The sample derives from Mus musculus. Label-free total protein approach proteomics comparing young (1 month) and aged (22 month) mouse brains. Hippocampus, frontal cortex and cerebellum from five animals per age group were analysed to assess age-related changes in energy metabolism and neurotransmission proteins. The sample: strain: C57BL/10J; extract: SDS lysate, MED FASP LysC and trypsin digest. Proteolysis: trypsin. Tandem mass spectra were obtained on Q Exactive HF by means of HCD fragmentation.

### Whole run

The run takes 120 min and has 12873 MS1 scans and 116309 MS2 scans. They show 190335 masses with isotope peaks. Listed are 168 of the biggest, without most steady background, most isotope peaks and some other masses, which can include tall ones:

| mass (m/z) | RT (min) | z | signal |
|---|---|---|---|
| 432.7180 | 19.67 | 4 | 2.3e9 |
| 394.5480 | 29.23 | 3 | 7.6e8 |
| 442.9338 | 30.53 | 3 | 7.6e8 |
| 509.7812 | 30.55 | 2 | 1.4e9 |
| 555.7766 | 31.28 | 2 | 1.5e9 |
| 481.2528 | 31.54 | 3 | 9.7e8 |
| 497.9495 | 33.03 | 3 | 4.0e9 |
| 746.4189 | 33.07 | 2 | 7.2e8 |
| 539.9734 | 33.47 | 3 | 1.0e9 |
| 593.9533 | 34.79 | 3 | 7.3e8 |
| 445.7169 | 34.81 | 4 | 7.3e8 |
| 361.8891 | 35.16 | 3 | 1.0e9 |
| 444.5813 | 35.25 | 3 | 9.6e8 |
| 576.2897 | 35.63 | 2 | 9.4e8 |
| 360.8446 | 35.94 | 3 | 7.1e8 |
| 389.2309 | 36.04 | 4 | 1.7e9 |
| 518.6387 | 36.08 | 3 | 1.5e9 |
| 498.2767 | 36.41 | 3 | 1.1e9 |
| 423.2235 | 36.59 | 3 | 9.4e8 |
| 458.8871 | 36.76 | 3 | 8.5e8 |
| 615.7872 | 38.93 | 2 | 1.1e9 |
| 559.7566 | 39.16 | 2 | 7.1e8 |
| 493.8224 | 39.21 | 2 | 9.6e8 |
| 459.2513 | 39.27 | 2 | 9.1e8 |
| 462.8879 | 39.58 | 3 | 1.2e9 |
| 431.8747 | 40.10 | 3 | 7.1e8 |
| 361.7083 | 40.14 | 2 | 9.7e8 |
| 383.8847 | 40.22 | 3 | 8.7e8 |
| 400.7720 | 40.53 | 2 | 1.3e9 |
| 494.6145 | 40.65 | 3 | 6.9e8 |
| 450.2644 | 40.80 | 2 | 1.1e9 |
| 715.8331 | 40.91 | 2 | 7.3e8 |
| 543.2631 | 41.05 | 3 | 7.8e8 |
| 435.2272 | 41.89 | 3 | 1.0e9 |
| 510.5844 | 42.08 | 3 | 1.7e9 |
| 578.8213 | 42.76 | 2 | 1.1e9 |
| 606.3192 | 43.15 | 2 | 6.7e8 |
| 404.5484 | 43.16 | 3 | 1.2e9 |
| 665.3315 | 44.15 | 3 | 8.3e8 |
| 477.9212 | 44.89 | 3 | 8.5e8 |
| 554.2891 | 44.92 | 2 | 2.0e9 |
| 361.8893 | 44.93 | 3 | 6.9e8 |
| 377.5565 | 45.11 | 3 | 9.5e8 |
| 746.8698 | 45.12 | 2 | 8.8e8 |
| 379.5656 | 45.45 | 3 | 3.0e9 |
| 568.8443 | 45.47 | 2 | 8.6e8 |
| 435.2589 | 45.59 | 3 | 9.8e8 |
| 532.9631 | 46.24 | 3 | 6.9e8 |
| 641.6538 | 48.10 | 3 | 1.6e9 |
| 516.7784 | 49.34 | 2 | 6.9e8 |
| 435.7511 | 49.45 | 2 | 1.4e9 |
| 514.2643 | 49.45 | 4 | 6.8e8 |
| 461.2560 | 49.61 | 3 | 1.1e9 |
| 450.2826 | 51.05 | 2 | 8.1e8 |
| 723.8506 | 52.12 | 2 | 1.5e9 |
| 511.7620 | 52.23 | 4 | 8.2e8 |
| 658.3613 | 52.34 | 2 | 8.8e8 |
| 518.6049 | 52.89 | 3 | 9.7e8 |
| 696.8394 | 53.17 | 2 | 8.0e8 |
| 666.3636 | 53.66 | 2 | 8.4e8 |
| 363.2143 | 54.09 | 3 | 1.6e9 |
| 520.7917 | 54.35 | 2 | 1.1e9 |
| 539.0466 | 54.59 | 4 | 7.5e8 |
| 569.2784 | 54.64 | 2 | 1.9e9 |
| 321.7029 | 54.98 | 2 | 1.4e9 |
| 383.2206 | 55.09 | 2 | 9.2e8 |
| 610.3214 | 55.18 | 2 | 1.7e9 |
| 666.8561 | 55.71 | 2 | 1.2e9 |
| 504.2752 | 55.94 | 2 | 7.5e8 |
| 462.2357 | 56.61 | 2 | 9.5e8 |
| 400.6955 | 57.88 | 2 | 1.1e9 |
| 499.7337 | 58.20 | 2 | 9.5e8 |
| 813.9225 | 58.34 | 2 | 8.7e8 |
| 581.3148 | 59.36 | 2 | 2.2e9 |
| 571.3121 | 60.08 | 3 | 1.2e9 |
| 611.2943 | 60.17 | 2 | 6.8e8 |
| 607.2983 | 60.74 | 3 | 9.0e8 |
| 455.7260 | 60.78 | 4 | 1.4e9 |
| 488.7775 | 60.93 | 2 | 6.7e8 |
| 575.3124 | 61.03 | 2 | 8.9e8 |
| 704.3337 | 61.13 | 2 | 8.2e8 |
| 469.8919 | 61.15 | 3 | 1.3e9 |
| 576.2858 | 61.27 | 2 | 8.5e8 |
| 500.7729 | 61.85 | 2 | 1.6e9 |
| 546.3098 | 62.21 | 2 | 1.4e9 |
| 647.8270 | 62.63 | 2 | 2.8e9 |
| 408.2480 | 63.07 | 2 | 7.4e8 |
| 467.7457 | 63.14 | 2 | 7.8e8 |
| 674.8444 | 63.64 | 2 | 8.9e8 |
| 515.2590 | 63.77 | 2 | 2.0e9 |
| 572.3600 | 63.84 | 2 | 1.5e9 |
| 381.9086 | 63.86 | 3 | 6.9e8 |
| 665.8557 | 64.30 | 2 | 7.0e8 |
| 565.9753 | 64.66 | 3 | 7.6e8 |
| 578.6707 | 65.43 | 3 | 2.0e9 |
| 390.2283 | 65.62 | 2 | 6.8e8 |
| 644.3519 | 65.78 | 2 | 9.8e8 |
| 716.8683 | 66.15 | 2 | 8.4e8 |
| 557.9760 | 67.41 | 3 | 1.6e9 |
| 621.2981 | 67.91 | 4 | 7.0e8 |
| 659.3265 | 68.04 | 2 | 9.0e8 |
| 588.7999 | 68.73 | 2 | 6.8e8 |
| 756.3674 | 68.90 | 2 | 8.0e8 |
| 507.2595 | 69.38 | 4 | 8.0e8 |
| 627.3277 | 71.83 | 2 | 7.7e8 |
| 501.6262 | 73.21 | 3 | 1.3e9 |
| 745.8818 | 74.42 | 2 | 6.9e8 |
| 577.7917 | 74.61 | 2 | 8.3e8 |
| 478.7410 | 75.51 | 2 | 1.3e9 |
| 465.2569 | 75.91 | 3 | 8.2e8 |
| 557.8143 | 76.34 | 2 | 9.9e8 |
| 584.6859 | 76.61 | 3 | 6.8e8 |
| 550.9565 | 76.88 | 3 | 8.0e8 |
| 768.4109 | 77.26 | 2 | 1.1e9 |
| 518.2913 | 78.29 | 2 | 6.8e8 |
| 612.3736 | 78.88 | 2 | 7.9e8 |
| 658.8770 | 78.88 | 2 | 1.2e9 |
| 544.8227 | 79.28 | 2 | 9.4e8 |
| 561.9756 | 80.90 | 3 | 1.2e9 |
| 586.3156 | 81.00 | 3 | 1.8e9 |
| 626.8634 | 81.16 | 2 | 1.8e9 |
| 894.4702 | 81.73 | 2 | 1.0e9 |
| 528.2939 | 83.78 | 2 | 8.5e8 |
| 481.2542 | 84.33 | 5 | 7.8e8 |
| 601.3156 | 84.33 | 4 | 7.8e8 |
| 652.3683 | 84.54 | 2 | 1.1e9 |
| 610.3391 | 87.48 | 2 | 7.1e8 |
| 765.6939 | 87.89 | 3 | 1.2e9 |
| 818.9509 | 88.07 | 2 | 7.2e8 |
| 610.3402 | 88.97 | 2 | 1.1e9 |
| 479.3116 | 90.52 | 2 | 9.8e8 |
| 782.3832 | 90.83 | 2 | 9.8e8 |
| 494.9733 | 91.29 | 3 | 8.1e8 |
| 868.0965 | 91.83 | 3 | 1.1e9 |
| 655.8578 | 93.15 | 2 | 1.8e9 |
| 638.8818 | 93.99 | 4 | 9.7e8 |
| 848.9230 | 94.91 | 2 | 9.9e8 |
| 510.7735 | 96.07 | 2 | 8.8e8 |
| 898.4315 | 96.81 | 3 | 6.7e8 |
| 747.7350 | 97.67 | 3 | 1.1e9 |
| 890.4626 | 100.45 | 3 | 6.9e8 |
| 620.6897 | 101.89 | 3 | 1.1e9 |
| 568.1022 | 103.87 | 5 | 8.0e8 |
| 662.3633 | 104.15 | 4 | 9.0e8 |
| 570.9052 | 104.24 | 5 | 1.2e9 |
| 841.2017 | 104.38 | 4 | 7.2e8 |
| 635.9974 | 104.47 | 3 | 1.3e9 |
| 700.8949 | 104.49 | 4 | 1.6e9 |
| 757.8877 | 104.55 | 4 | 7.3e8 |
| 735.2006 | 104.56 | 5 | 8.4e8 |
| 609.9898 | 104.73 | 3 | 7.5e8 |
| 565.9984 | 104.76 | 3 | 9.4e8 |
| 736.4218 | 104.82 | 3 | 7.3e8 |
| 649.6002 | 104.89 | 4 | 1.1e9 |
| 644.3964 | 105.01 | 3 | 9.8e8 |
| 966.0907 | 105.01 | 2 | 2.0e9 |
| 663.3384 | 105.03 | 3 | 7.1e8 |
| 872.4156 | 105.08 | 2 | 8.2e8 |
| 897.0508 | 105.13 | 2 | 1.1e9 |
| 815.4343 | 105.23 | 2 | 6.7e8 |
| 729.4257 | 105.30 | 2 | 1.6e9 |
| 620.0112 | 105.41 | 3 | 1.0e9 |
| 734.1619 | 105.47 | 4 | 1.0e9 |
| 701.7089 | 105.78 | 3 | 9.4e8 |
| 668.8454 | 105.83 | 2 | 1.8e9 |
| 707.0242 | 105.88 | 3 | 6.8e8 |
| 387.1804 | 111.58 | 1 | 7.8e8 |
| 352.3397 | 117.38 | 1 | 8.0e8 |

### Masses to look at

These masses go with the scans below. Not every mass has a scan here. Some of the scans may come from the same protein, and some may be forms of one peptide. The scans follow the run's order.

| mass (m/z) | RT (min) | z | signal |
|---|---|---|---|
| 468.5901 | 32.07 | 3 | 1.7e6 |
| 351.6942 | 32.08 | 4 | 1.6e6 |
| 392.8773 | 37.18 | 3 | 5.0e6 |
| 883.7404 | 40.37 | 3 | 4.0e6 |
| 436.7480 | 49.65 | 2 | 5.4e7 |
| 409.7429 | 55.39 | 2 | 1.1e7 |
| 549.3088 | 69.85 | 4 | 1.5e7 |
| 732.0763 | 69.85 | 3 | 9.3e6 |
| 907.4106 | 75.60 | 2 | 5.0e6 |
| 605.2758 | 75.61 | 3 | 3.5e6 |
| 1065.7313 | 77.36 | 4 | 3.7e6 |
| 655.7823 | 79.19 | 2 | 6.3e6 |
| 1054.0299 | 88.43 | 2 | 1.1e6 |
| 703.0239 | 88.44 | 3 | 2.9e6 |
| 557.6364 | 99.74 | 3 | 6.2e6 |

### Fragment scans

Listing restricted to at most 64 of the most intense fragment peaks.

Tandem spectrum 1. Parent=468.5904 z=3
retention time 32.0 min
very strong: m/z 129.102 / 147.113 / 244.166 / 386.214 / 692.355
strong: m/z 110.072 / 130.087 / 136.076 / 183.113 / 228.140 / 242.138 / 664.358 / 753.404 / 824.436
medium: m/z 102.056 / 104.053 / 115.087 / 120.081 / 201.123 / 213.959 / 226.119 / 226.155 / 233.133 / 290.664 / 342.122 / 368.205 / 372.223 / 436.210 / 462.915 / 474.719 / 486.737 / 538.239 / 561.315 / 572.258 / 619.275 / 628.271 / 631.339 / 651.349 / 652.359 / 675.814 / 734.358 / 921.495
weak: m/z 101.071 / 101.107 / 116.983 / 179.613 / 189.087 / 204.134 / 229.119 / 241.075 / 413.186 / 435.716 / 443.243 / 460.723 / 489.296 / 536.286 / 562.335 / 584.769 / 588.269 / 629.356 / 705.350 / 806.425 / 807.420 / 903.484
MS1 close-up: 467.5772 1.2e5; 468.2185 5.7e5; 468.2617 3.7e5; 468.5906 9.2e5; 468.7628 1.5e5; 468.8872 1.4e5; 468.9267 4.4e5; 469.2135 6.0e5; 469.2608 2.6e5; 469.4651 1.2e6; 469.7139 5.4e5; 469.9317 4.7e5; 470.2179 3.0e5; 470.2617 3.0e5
Ion assignments:
147.113,y1
489.296,y3
652.359,y4
753.404,y5
824.436,y6
921.495,y7
386.214,b4
242.138,b5^2+
290.664,b6^2+
536.286,b10^2+
129.102,y1-18
130.087,y1-17
806.425,y6-18
807.420,y6-17
903.484,y7-18
368.205,b4-18
233.133,b5-18^2+
462.915,precursor-17^3+
101.107,Imm-K
136.076,Imm-Y
Interpretation: ARASPPATYRWK
Confidence: 99%

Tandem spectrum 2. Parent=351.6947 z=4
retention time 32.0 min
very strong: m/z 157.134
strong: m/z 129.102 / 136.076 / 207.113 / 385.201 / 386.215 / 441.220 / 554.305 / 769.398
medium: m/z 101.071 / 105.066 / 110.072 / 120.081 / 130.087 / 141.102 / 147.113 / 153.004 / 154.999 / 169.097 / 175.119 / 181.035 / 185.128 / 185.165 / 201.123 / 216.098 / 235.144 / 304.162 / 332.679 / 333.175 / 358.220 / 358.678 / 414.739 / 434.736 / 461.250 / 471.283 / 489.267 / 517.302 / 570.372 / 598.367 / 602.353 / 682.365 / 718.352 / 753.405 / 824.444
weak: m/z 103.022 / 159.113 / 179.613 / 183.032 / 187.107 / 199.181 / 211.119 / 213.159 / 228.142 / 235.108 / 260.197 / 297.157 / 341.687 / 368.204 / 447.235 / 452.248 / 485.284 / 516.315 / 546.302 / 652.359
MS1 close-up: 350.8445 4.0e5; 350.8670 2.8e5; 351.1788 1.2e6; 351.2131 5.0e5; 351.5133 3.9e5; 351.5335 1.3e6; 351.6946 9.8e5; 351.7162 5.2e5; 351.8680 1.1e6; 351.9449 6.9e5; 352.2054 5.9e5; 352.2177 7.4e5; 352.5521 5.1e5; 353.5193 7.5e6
The same neutral mass as scan 1, in a different charge state and at about the same time. The peaks in common include scan 1's b4, y1, y4, y5 and y6.
Ion assignments:
147.113,y1
652.359,y4
753.405,y5
824.444,y6
461.250,y7^2+
228.142,b2
386.215,b4
129.102,y1-18
130.087,y1-17
471.283,y3-18
452.248,y7-18^2+
211.119,b2-17
368.204,b4-18
358.220,a4
136.076,Imm-Y
Interpretation: ARASPPATYRWK
Confidence: 99%
Likely interfering peptide: ALVSQLHER, 3+, precursor 351.53. Ions: y1 175.119, b2 185.128, y2 304.162, y3 441.220, y4 554.305, y5 682.365, y6 769.398

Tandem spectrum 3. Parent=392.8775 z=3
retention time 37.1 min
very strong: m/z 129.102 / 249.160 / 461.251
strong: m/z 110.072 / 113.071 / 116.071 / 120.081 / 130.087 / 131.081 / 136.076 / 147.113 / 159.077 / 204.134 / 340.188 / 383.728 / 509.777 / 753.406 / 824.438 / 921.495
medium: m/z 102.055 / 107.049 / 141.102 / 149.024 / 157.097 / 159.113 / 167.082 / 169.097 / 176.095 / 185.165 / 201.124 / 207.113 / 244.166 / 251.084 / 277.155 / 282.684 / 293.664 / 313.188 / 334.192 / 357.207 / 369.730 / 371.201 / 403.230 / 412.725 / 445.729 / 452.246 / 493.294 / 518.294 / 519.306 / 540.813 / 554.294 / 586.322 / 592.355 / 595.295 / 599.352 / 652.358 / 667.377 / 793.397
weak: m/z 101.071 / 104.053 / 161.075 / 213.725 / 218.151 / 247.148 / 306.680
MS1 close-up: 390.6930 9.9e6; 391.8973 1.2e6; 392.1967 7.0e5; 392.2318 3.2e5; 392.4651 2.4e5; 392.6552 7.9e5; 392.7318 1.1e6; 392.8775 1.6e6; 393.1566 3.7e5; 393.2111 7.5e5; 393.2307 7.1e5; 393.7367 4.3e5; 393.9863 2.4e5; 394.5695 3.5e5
Relative to scan 1, the neutral mass is about 227.14 Da lighter. Shared peaks include scan 1's y1, y4, y5, y6 and y7. Moved by the same mass: that scan's b4 to 159.077 (b2 here).
Ion assignments:
147.113,y1
652.358,y4
753.406,y5
824.438,y6
412.725,y6^2+
921.495,y7
461.251,y7^2+
509.777,y8^2+
340.188,y8^3+
159.077,b2
129.102,y1-18
130.087,y1-17
452.246,y7-18^2+
131.081,a2
136.076,Imm-Y
Interpretation: ASPPATYRWK
Confidence: 99%

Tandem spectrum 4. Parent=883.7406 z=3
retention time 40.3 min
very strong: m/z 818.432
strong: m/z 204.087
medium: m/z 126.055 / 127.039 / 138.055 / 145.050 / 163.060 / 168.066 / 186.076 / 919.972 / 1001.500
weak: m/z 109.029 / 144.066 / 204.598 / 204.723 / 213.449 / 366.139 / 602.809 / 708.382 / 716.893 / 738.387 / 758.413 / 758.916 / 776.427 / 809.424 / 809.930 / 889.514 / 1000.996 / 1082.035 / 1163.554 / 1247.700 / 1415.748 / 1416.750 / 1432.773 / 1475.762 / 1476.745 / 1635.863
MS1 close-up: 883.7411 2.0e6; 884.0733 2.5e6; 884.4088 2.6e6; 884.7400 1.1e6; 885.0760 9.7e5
Ion assignments:
776.427,y7
889.514,y8
1247.700,y12
758.413,y7-18
138.055,HexNAc fragment
144.066,HexNAc fragment
168.066,HexNAc-2H2O
186.076,HexNAc-H2O
204.087,HexNAc
366.139,HexHexNAc
716.893,Y0^2+
818.432,Y1^2+
919.972,Y2^2+
1000.996,Y3^2+
1082.035,Y4^2+
1432.773,Y0
1635.863,Y1
1001.500,Y3^2+ iso1
Interpretation: AN[Glycan:HexNAc2Hex5]STGILSVRDATK
Confidence: 90%

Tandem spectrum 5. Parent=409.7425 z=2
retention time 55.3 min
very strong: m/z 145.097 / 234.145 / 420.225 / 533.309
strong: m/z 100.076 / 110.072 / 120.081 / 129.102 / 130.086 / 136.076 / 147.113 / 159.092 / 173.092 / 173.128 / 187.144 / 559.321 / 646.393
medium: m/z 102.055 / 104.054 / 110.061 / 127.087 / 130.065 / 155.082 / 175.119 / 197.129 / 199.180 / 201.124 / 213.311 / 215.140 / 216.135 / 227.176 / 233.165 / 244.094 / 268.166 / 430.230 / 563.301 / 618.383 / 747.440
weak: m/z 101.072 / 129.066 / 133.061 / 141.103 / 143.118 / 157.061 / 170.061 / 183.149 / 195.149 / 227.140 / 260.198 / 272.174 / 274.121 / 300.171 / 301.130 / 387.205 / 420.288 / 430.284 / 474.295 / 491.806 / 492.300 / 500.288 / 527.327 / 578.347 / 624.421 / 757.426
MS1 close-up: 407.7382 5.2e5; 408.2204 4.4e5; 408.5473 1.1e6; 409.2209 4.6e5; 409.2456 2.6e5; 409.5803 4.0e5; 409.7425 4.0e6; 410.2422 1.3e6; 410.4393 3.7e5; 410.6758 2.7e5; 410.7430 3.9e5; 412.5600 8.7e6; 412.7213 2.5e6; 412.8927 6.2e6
Ion assignments:
147.113,y1
234.145,y2
420.225,y3
533.309,y4
646.393,y5
747.440,y6
173.092,b2
129.102,y1-18
130.086,y1-17
216.135,y2-18
155.082,b2-18
268.166,b3-18
145.097,a2
187.144,int(TI-28)
197.129,int(TI-18)
199.180,int(IL-28)
215.140,int(TI)
227.176,int(IL)
272.174,int(LW-28)
274.121,int(WS)
300.171,int(LW)
387.205,int(LWS)
500.288,int(ILWS)
159.092,Imm-W
Interpretation: ATILWSK
Confidence: 98%

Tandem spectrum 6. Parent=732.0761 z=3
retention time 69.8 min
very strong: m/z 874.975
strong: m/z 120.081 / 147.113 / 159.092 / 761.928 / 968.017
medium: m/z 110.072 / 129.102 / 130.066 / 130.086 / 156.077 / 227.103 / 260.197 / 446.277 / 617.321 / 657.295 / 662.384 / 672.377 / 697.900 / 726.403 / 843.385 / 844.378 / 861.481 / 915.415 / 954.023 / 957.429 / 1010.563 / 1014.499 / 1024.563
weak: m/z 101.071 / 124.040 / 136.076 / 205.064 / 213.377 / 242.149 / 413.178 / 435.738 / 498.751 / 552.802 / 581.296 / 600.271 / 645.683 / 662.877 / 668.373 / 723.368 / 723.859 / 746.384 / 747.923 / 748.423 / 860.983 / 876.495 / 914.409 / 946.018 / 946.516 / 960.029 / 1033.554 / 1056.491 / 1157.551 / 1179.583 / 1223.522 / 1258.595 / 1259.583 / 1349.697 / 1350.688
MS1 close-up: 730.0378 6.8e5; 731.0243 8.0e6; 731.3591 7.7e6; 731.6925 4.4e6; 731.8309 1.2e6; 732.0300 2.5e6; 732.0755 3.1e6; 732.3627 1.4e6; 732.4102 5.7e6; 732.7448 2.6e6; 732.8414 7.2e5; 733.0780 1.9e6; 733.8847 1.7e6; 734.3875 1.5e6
Ion assignments:
147.113,y1
260.197,y2
446.277,y3
672.377,y5
662.877,y11^2+
435.738,b8^2+
662.384,b12^2+
697.900,b13^2+
761.928,b14^2+
874.975,b16^2+
968.017,b17^2+
1024.563,b18^2+
129.102,y1-18
130.086,y1-17
156.077,b3-18^2+
413.178,b4-17
726.403,precursor-17^3+
227.103,int(PE)
101.071,Imm-Q
159.092,Imm-W
Interpretation: GRDTVQGRIIVQAQPEWLK
Confidence: 90%

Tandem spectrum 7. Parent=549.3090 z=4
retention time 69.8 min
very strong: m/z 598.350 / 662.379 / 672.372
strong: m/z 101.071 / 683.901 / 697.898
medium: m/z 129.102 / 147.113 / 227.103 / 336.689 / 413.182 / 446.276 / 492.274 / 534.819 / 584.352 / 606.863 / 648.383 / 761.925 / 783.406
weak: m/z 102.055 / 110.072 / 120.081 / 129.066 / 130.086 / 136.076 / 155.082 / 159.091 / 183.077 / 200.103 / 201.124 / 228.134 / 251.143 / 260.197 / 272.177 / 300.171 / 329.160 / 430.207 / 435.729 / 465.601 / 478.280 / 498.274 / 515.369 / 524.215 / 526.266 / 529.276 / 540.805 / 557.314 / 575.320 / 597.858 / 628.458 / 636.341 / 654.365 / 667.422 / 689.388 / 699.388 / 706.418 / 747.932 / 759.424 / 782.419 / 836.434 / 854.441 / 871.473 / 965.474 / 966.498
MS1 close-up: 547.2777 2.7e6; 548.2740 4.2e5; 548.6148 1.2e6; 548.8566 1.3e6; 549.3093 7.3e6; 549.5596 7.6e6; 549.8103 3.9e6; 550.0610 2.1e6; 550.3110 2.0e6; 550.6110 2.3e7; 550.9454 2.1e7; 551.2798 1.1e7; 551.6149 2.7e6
Same neutral mass as scan 6, in a different charge state and at about the same time. Shared peaks include scan 6's b8^2+, b12^2+, b13^2+, b14^2+, y1, y2, y3 and y5.
Ion assignments:
147.113,y1
260.197,y2
446.276,y3
575.320,y4
672.372,y5
336.689,y5^2+
871.473,y7
329.160,b3
430.207,b4
529.276,b5
435.729,b8^2+
492.274,b9^2+
598.350,b11^2+
662.379,b12^2+
697.898,b13^2+
465.601,b13^3+
761.925,b14^2+
129.102,y1-18
130.086,y1-17
557.314,y4-18
654.365,y5-18
782.419,y6-18
783.406,y6-17
854.441,y7-17
413.182,b4-17
689.388,b13-17^2+
200.103,int(QA)
201.124,int(TV)
227.103,int(PE)
228.134,int(VQ)
272.177,int(WL-28)
300.171,int(WL)
526.266,int(PEWL)
101.071,Imm-Q
102.055,Imm-E
159.091,Imm-W
Interpretation: GRDTVQGRIIVQAQPEWLK
Confidence: 99%

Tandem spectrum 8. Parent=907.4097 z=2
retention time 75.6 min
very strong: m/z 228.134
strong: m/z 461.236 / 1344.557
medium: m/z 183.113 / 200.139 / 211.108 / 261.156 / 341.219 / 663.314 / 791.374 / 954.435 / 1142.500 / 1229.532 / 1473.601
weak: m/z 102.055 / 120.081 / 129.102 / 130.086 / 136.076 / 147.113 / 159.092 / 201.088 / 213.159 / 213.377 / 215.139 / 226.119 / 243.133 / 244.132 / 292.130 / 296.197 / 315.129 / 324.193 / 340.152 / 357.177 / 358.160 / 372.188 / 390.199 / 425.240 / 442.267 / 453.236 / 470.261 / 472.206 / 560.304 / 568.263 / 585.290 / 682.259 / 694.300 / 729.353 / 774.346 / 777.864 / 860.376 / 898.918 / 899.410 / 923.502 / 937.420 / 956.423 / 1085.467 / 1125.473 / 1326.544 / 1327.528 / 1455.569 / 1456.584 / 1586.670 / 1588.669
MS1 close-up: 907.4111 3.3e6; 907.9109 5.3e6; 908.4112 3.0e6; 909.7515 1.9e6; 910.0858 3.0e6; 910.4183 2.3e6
Ion assignments:
147.113,y1
261.156,y2
390.199,y3
461.236,y4
560.304,y5
663.314,y6
791.374,y7
954.435,y8
1085.467,y9
1142.500,y10
1229.532,y11
1344.557,y12
1473.601,y13
1586.670,y14
228.134,b2
341.219,b3
470.261,b4
585.290,b5
860.376,b8
129.102,y1-18
130.086,y1-17
244.132,y2-17
372.188,y3-18
774.346,y7-17
1125.473,y10-17
1326.544,y12-18
1327.528,y12-17
1456.584,y13-17
211.108,b2-17
324.193,b3-17
453.236,b4-17
568.263,b5-17
200.139,a2
442.267,a4
201.088,int(AE)
215.139,int(LE-28)
243.133,int(LE)
292.130,int(YQ)
315.129,int(AEN)
340.152,int(LED-18)
357.177,int(NLE)
358.160,int(LED)
472.206,int(NLED)
102.055,Imm-E
136.076,Imm-Y
Interpretation: LNLEDSGMYQCVAENK
Confidence: 99%

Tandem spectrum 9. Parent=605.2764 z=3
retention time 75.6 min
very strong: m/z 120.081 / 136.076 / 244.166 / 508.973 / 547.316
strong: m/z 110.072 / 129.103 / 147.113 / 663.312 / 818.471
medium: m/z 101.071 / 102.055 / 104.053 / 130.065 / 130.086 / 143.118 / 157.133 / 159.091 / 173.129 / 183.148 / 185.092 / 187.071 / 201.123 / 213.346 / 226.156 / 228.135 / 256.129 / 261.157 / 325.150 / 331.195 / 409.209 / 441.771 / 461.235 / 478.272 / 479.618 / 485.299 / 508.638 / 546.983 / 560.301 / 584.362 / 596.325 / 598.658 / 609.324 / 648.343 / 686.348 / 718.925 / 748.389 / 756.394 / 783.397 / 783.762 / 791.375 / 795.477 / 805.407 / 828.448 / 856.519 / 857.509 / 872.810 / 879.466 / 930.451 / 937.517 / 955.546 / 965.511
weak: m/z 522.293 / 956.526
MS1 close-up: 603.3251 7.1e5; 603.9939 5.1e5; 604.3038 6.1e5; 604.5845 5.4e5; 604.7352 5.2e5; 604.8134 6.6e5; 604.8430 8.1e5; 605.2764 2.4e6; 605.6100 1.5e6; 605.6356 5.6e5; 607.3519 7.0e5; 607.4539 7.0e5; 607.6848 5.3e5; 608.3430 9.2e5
The same neutral mass as scan 8, in a different charge state and at about the same time. Recurring here: scan 8's b2, y1, y2, y4, y5, y6 and y7.
Ion assignments:
147.113,y1
261.157,y2
461.235,y4
560.301,y5
663.312,y6
791.375,y7
228.135,b2
129.103,y1-18
130.086,y1-17
101.071,Imm-Q
102.055,Imm-E
104.053,Imm-M
136.076,Imm-Y
Interpretation: LNLEDSGMYQCVAENK
Confidence: 90%

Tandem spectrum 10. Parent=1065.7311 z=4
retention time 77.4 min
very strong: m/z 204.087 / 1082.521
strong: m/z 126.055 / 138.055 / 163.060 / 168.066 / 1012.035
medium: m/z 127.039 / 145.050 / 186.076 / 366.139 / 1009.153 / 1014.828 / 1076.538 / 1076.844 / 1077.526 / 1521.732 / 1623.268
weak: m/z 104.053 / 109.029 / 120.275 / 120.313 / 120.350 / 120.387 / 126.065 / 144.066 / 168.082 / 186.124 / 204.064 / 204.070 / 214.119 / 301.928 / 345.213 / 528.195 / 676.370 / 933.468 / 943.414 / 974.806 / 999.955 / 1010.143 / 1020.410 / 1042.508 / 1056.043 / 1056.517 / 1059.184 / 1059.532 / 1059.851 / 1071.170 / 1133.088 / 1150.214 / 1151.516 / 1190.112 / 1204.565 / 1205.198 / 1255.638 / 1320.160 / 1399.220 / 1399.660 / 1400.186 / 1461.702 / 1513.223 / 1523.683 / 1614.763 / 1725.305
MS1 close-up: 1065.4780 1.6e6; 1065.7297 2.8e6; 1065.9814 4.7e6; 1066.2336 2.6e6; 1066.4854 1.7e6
Ion assignments:
345.213,y3
676.370,y6
1012.035,y19^2+
1076.538,y20^2+
1133.088,y21^2+
1190.112,y22^2+
1255.638,y23^2+
1320.160,y24^2+
1020.410,b9
138.055,HexNAc fragment
144.066,HexNAc fragment
168.066,HexNAc-2H2O
186.076,HexNAc-H2O
204.087,HexNAc
366.139,HexHexNAc
528.195,Hex2HexNAc
1014.828,Y0^3+
1082.521,Y1^3+
1150.214,Y2^3+
1521.732,Y0^2+
1623.268,Y1^2+
104.053,Imm-M
Interpretation: MN[Glycan:HexNAc2Hex5]GTEMNLEPGSRHQLMGGNLVIMSPTK selected as M+1
Confidence: 90%

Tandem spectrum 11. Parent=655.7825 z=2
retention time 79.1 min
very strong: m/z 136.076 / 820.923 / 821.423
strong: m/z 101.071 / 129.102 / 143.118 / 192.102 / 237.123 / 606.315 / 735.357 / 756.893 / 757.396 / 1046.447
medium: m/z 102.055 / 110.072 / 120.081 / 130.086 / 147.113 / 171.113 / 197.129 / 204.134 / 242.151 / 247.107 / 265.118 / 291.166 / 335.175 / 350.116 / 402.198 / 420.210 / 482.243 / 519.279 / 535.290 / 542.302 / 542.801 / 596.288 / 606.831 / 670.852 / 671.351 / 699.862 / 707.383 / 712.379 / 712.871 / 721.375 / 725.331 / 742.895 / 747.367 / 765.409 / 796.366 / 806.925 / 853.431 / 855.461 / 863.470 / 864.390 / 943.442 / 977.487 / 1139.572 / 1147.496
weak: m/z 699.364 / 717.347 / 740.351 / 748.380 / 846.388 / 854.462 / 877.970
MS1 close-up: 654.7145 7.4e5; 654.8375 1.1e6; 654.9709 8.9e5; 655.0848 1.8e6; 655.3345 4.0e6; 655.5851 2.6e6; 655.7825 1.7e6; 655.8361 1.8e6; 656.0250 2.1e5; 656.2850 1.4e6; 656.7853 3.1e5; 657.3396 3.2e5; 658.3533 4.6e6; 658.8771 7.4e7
Ion assignments:
147.113,y1
204.134,y2
335.175,y3
482.243,y4
596.288,y5
725.331,y6
796.366,y7
943.442,y8
1046.447,y9
1147.496,y10
265.118,b2
129.102,y1-18
130.086,y1-17
247.107,b2-18
350.116,b3-18
237.123,a2
102.055,Imm-E
120.081,Imm-F
136.076,Imm-Y
Interpretation: YTCFAENFMGK
Confidence: 99%

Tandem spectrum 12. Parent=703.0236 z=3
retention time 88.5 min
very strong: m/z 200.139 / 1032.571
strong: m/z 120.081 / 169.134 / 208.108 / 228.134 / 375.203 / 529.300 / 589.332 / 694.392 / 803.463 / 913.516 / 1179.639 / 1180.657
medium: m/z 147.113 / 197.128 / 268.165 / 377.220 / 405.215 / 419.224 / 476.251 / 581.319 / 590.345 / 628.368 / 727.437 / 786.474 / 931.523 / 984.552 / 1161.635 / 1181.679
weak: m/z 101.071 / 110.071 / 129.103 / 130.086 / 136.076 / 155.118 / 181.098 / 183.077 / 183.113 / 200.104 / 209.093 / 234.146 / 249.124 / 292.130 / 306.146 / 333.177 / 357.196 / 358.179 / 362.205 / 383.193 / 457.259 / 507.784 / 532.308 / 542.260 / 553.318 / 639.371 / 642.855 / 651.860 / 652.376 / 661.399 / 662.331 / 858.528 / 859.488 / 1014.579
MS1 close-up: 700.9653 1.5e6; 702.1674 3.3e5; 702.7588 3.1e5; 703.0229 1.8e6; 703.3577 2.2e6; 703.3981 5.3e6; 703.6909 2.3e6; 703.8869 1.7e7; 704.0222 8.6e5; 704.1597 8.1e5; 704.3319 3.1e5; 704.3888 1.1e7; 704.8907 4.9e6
Ion assignments:
147.113,y1
234.146,y2
590.345,y6
786.474,y8
200.104,b2
542.260,b6
129.103,y1-18
130.086,y1-17
183.077,b2-17
101.071,Imm-Q
136.076,Imm-Y
Interpretation: AQDAGVYQCLASNPVGTVVSK
Confidence: 90%
Likely interfering peptide: NLFTQTLGLGSQK, 2+, precursor 703.89. Ions: b2 228.134, y3 362.205, b3 375.203, y4 419.224, b4 476.251, y5 532.308, y6 589.332, y8 803.463, y9 931.523, y10 1032.571, y11 1179.639

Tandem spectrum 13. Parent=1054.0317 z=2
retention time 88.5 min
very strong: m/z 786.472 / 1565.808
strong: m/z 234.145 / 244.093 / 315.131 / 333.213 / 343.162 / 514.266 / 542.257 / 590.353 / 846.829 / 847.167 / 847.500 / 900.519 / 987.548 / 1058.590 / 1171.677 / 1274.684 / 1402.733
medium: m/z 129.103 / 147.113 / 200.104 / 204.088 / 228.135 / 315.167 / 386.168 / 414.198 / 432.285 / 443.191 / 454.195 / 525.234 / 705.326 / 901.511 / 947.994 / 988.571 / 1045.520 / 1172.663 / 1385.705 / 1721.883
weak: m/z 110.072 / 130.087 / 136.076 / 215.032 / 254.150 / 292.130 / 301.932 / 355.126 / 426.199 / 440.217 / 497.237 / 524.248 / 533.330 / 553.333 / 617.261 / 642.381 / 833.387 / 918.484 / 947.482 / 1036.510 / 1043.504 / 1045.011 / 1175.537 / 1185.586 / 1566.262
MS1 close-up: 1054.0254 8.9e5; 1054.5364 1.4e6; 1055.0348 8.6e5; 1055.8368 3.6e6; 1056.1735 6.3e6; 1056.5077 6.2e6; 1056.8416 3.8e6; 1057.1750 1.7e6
Same neutral mass as scan 12, at another charge and at about the same time. Shared peaks include scan 12's b2, b6, y1, y2, y6 and y8.
Ion assignments:
147.113,y1
234.145,y2
333.213,y3
432.285,y4
533.330,y5
590.353,y6
786.472,y8
900.519,y9
987.548,y10
1058.590,y11
1171.677,y12
1274.684,y13
1402.733,y14
1565.808,y15
1721.883,y17
200.104,b2
315.131,b3
386.168,b4
443.191,b5
542.257,b6
705.326,b7
833.387,b8
129.103,y1-18
130.087,y1-17
1385.705,y14-17
524.248,b6-18
525.234,b6-17
514.266,a6
1045.011,precursor-18^2+
1045.520,precursor-17^2+
228.135,int(AGV)
244.093,int(QD)
254.150,int(PVG)
292.130,int(YQ)
343.162,int(DAGV)
553.333,int(PVGTVV)
136.076,Imm-Y
Interpretation: AQDAGVYQCLASNPVGTVVSK
Confidence: 99%

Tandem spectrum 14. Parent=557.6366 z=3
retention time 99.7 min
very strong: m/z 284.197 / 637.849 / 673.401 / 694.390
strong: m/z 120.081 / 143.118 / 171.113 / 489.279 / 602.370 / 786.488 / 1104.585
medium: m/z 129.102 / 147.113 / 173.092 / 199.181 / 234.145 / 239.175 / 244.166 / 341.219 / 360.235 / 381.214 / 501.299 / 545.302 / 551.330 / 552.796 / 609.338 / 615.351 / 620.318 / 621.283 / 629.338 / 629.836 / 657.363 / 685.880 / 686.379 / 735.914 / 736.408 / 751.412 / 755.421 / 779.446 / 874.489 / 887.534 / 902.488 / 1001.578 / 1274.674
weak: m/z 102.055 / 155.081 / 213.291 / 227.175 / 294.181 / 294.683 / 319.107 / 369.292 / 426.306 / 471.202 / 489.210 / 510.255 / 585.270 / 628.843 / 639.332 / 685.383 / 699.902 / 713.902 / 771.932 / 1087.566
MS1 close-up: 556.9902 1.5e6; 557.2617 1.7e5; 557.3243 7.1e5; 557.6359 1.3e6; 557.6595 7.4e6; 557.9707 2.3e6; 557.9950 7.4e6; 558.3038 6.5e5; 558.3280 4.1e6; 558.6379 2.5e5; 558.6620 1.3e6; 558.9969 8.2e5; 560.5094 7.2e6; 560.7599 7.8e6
Ion assignments:
147.113,y1
234.145,y2
381.214,y3
510.255,y4
751.412,y6
629.836,y10^2+
686.379,y11^2+
735.914,y12^2+
129.102,y1-18
621.283,y5-17
551.330,b5-18
755.421,b7-18
902.488,b8-18
102.055,a1
173.092,a2
120.081,Imm-F
Interpretation: EAVLRFGFLQEFSK
Confidence: 99%

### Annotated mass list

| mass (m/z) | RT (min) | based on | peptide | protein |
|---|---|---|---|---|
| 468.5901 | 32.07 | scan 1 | ARASPPATYRWK | Cntn2 |
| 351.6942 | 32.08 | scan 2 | ARASPPATYRWK | Cntn2 |
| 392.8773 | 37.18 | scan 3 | ASPPATYRWK | Cntn2 |
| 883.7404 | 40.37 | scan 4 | AN[Glycan:HexNAc2Hex5]STGILSVRDATK | Cntn2 |
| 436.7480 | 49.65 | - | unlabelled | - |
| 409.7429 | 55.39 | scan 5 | ATILWSK | Cntn2 |
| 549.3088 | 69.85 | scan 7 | GRDTVQGRIIVQAQPEWLK | Cntn2 |
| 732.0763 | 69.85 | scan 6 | GRDTVQGRIIVQAQPEWLK | Cntn2 |
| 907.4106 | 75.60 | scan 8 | LNLEDSGMYQCVAENK | Cntn2 |
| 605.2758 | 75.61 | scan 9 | LNLEDSGMYQCVAENK | Cntn2 |
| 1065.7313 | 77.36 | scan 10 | MN[Glycan:HexNAc2Hex5]GTEMNLEPGSRHQLMGGNLVIMSPTK selected as M+1 | Cntn2 |
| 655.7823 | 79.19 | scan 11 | YTCFAENFMGK | Cntn2 |
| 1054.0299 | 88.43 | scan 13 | AQDAGVYQCLASNPVGTVVSK | Cntn2 |
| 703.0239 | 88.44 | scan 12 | AQDAGVYQCLASNPVGTVVSK | Cntn2 |
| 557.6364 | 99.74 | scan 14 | EAVLRFGFLQEFSK | Cntn2 |

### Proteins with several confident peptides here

- Scans 1, 2, 3, 4, 5, 6, 7, 8, 9, 10, 11, 12, 13 and 14: 10 peptides of Contactin-2 (Cntn2, Q61330). These scans cover residues 65-139, 315-333, 387-402, 450-456 and 488-512 of its 1040 residues.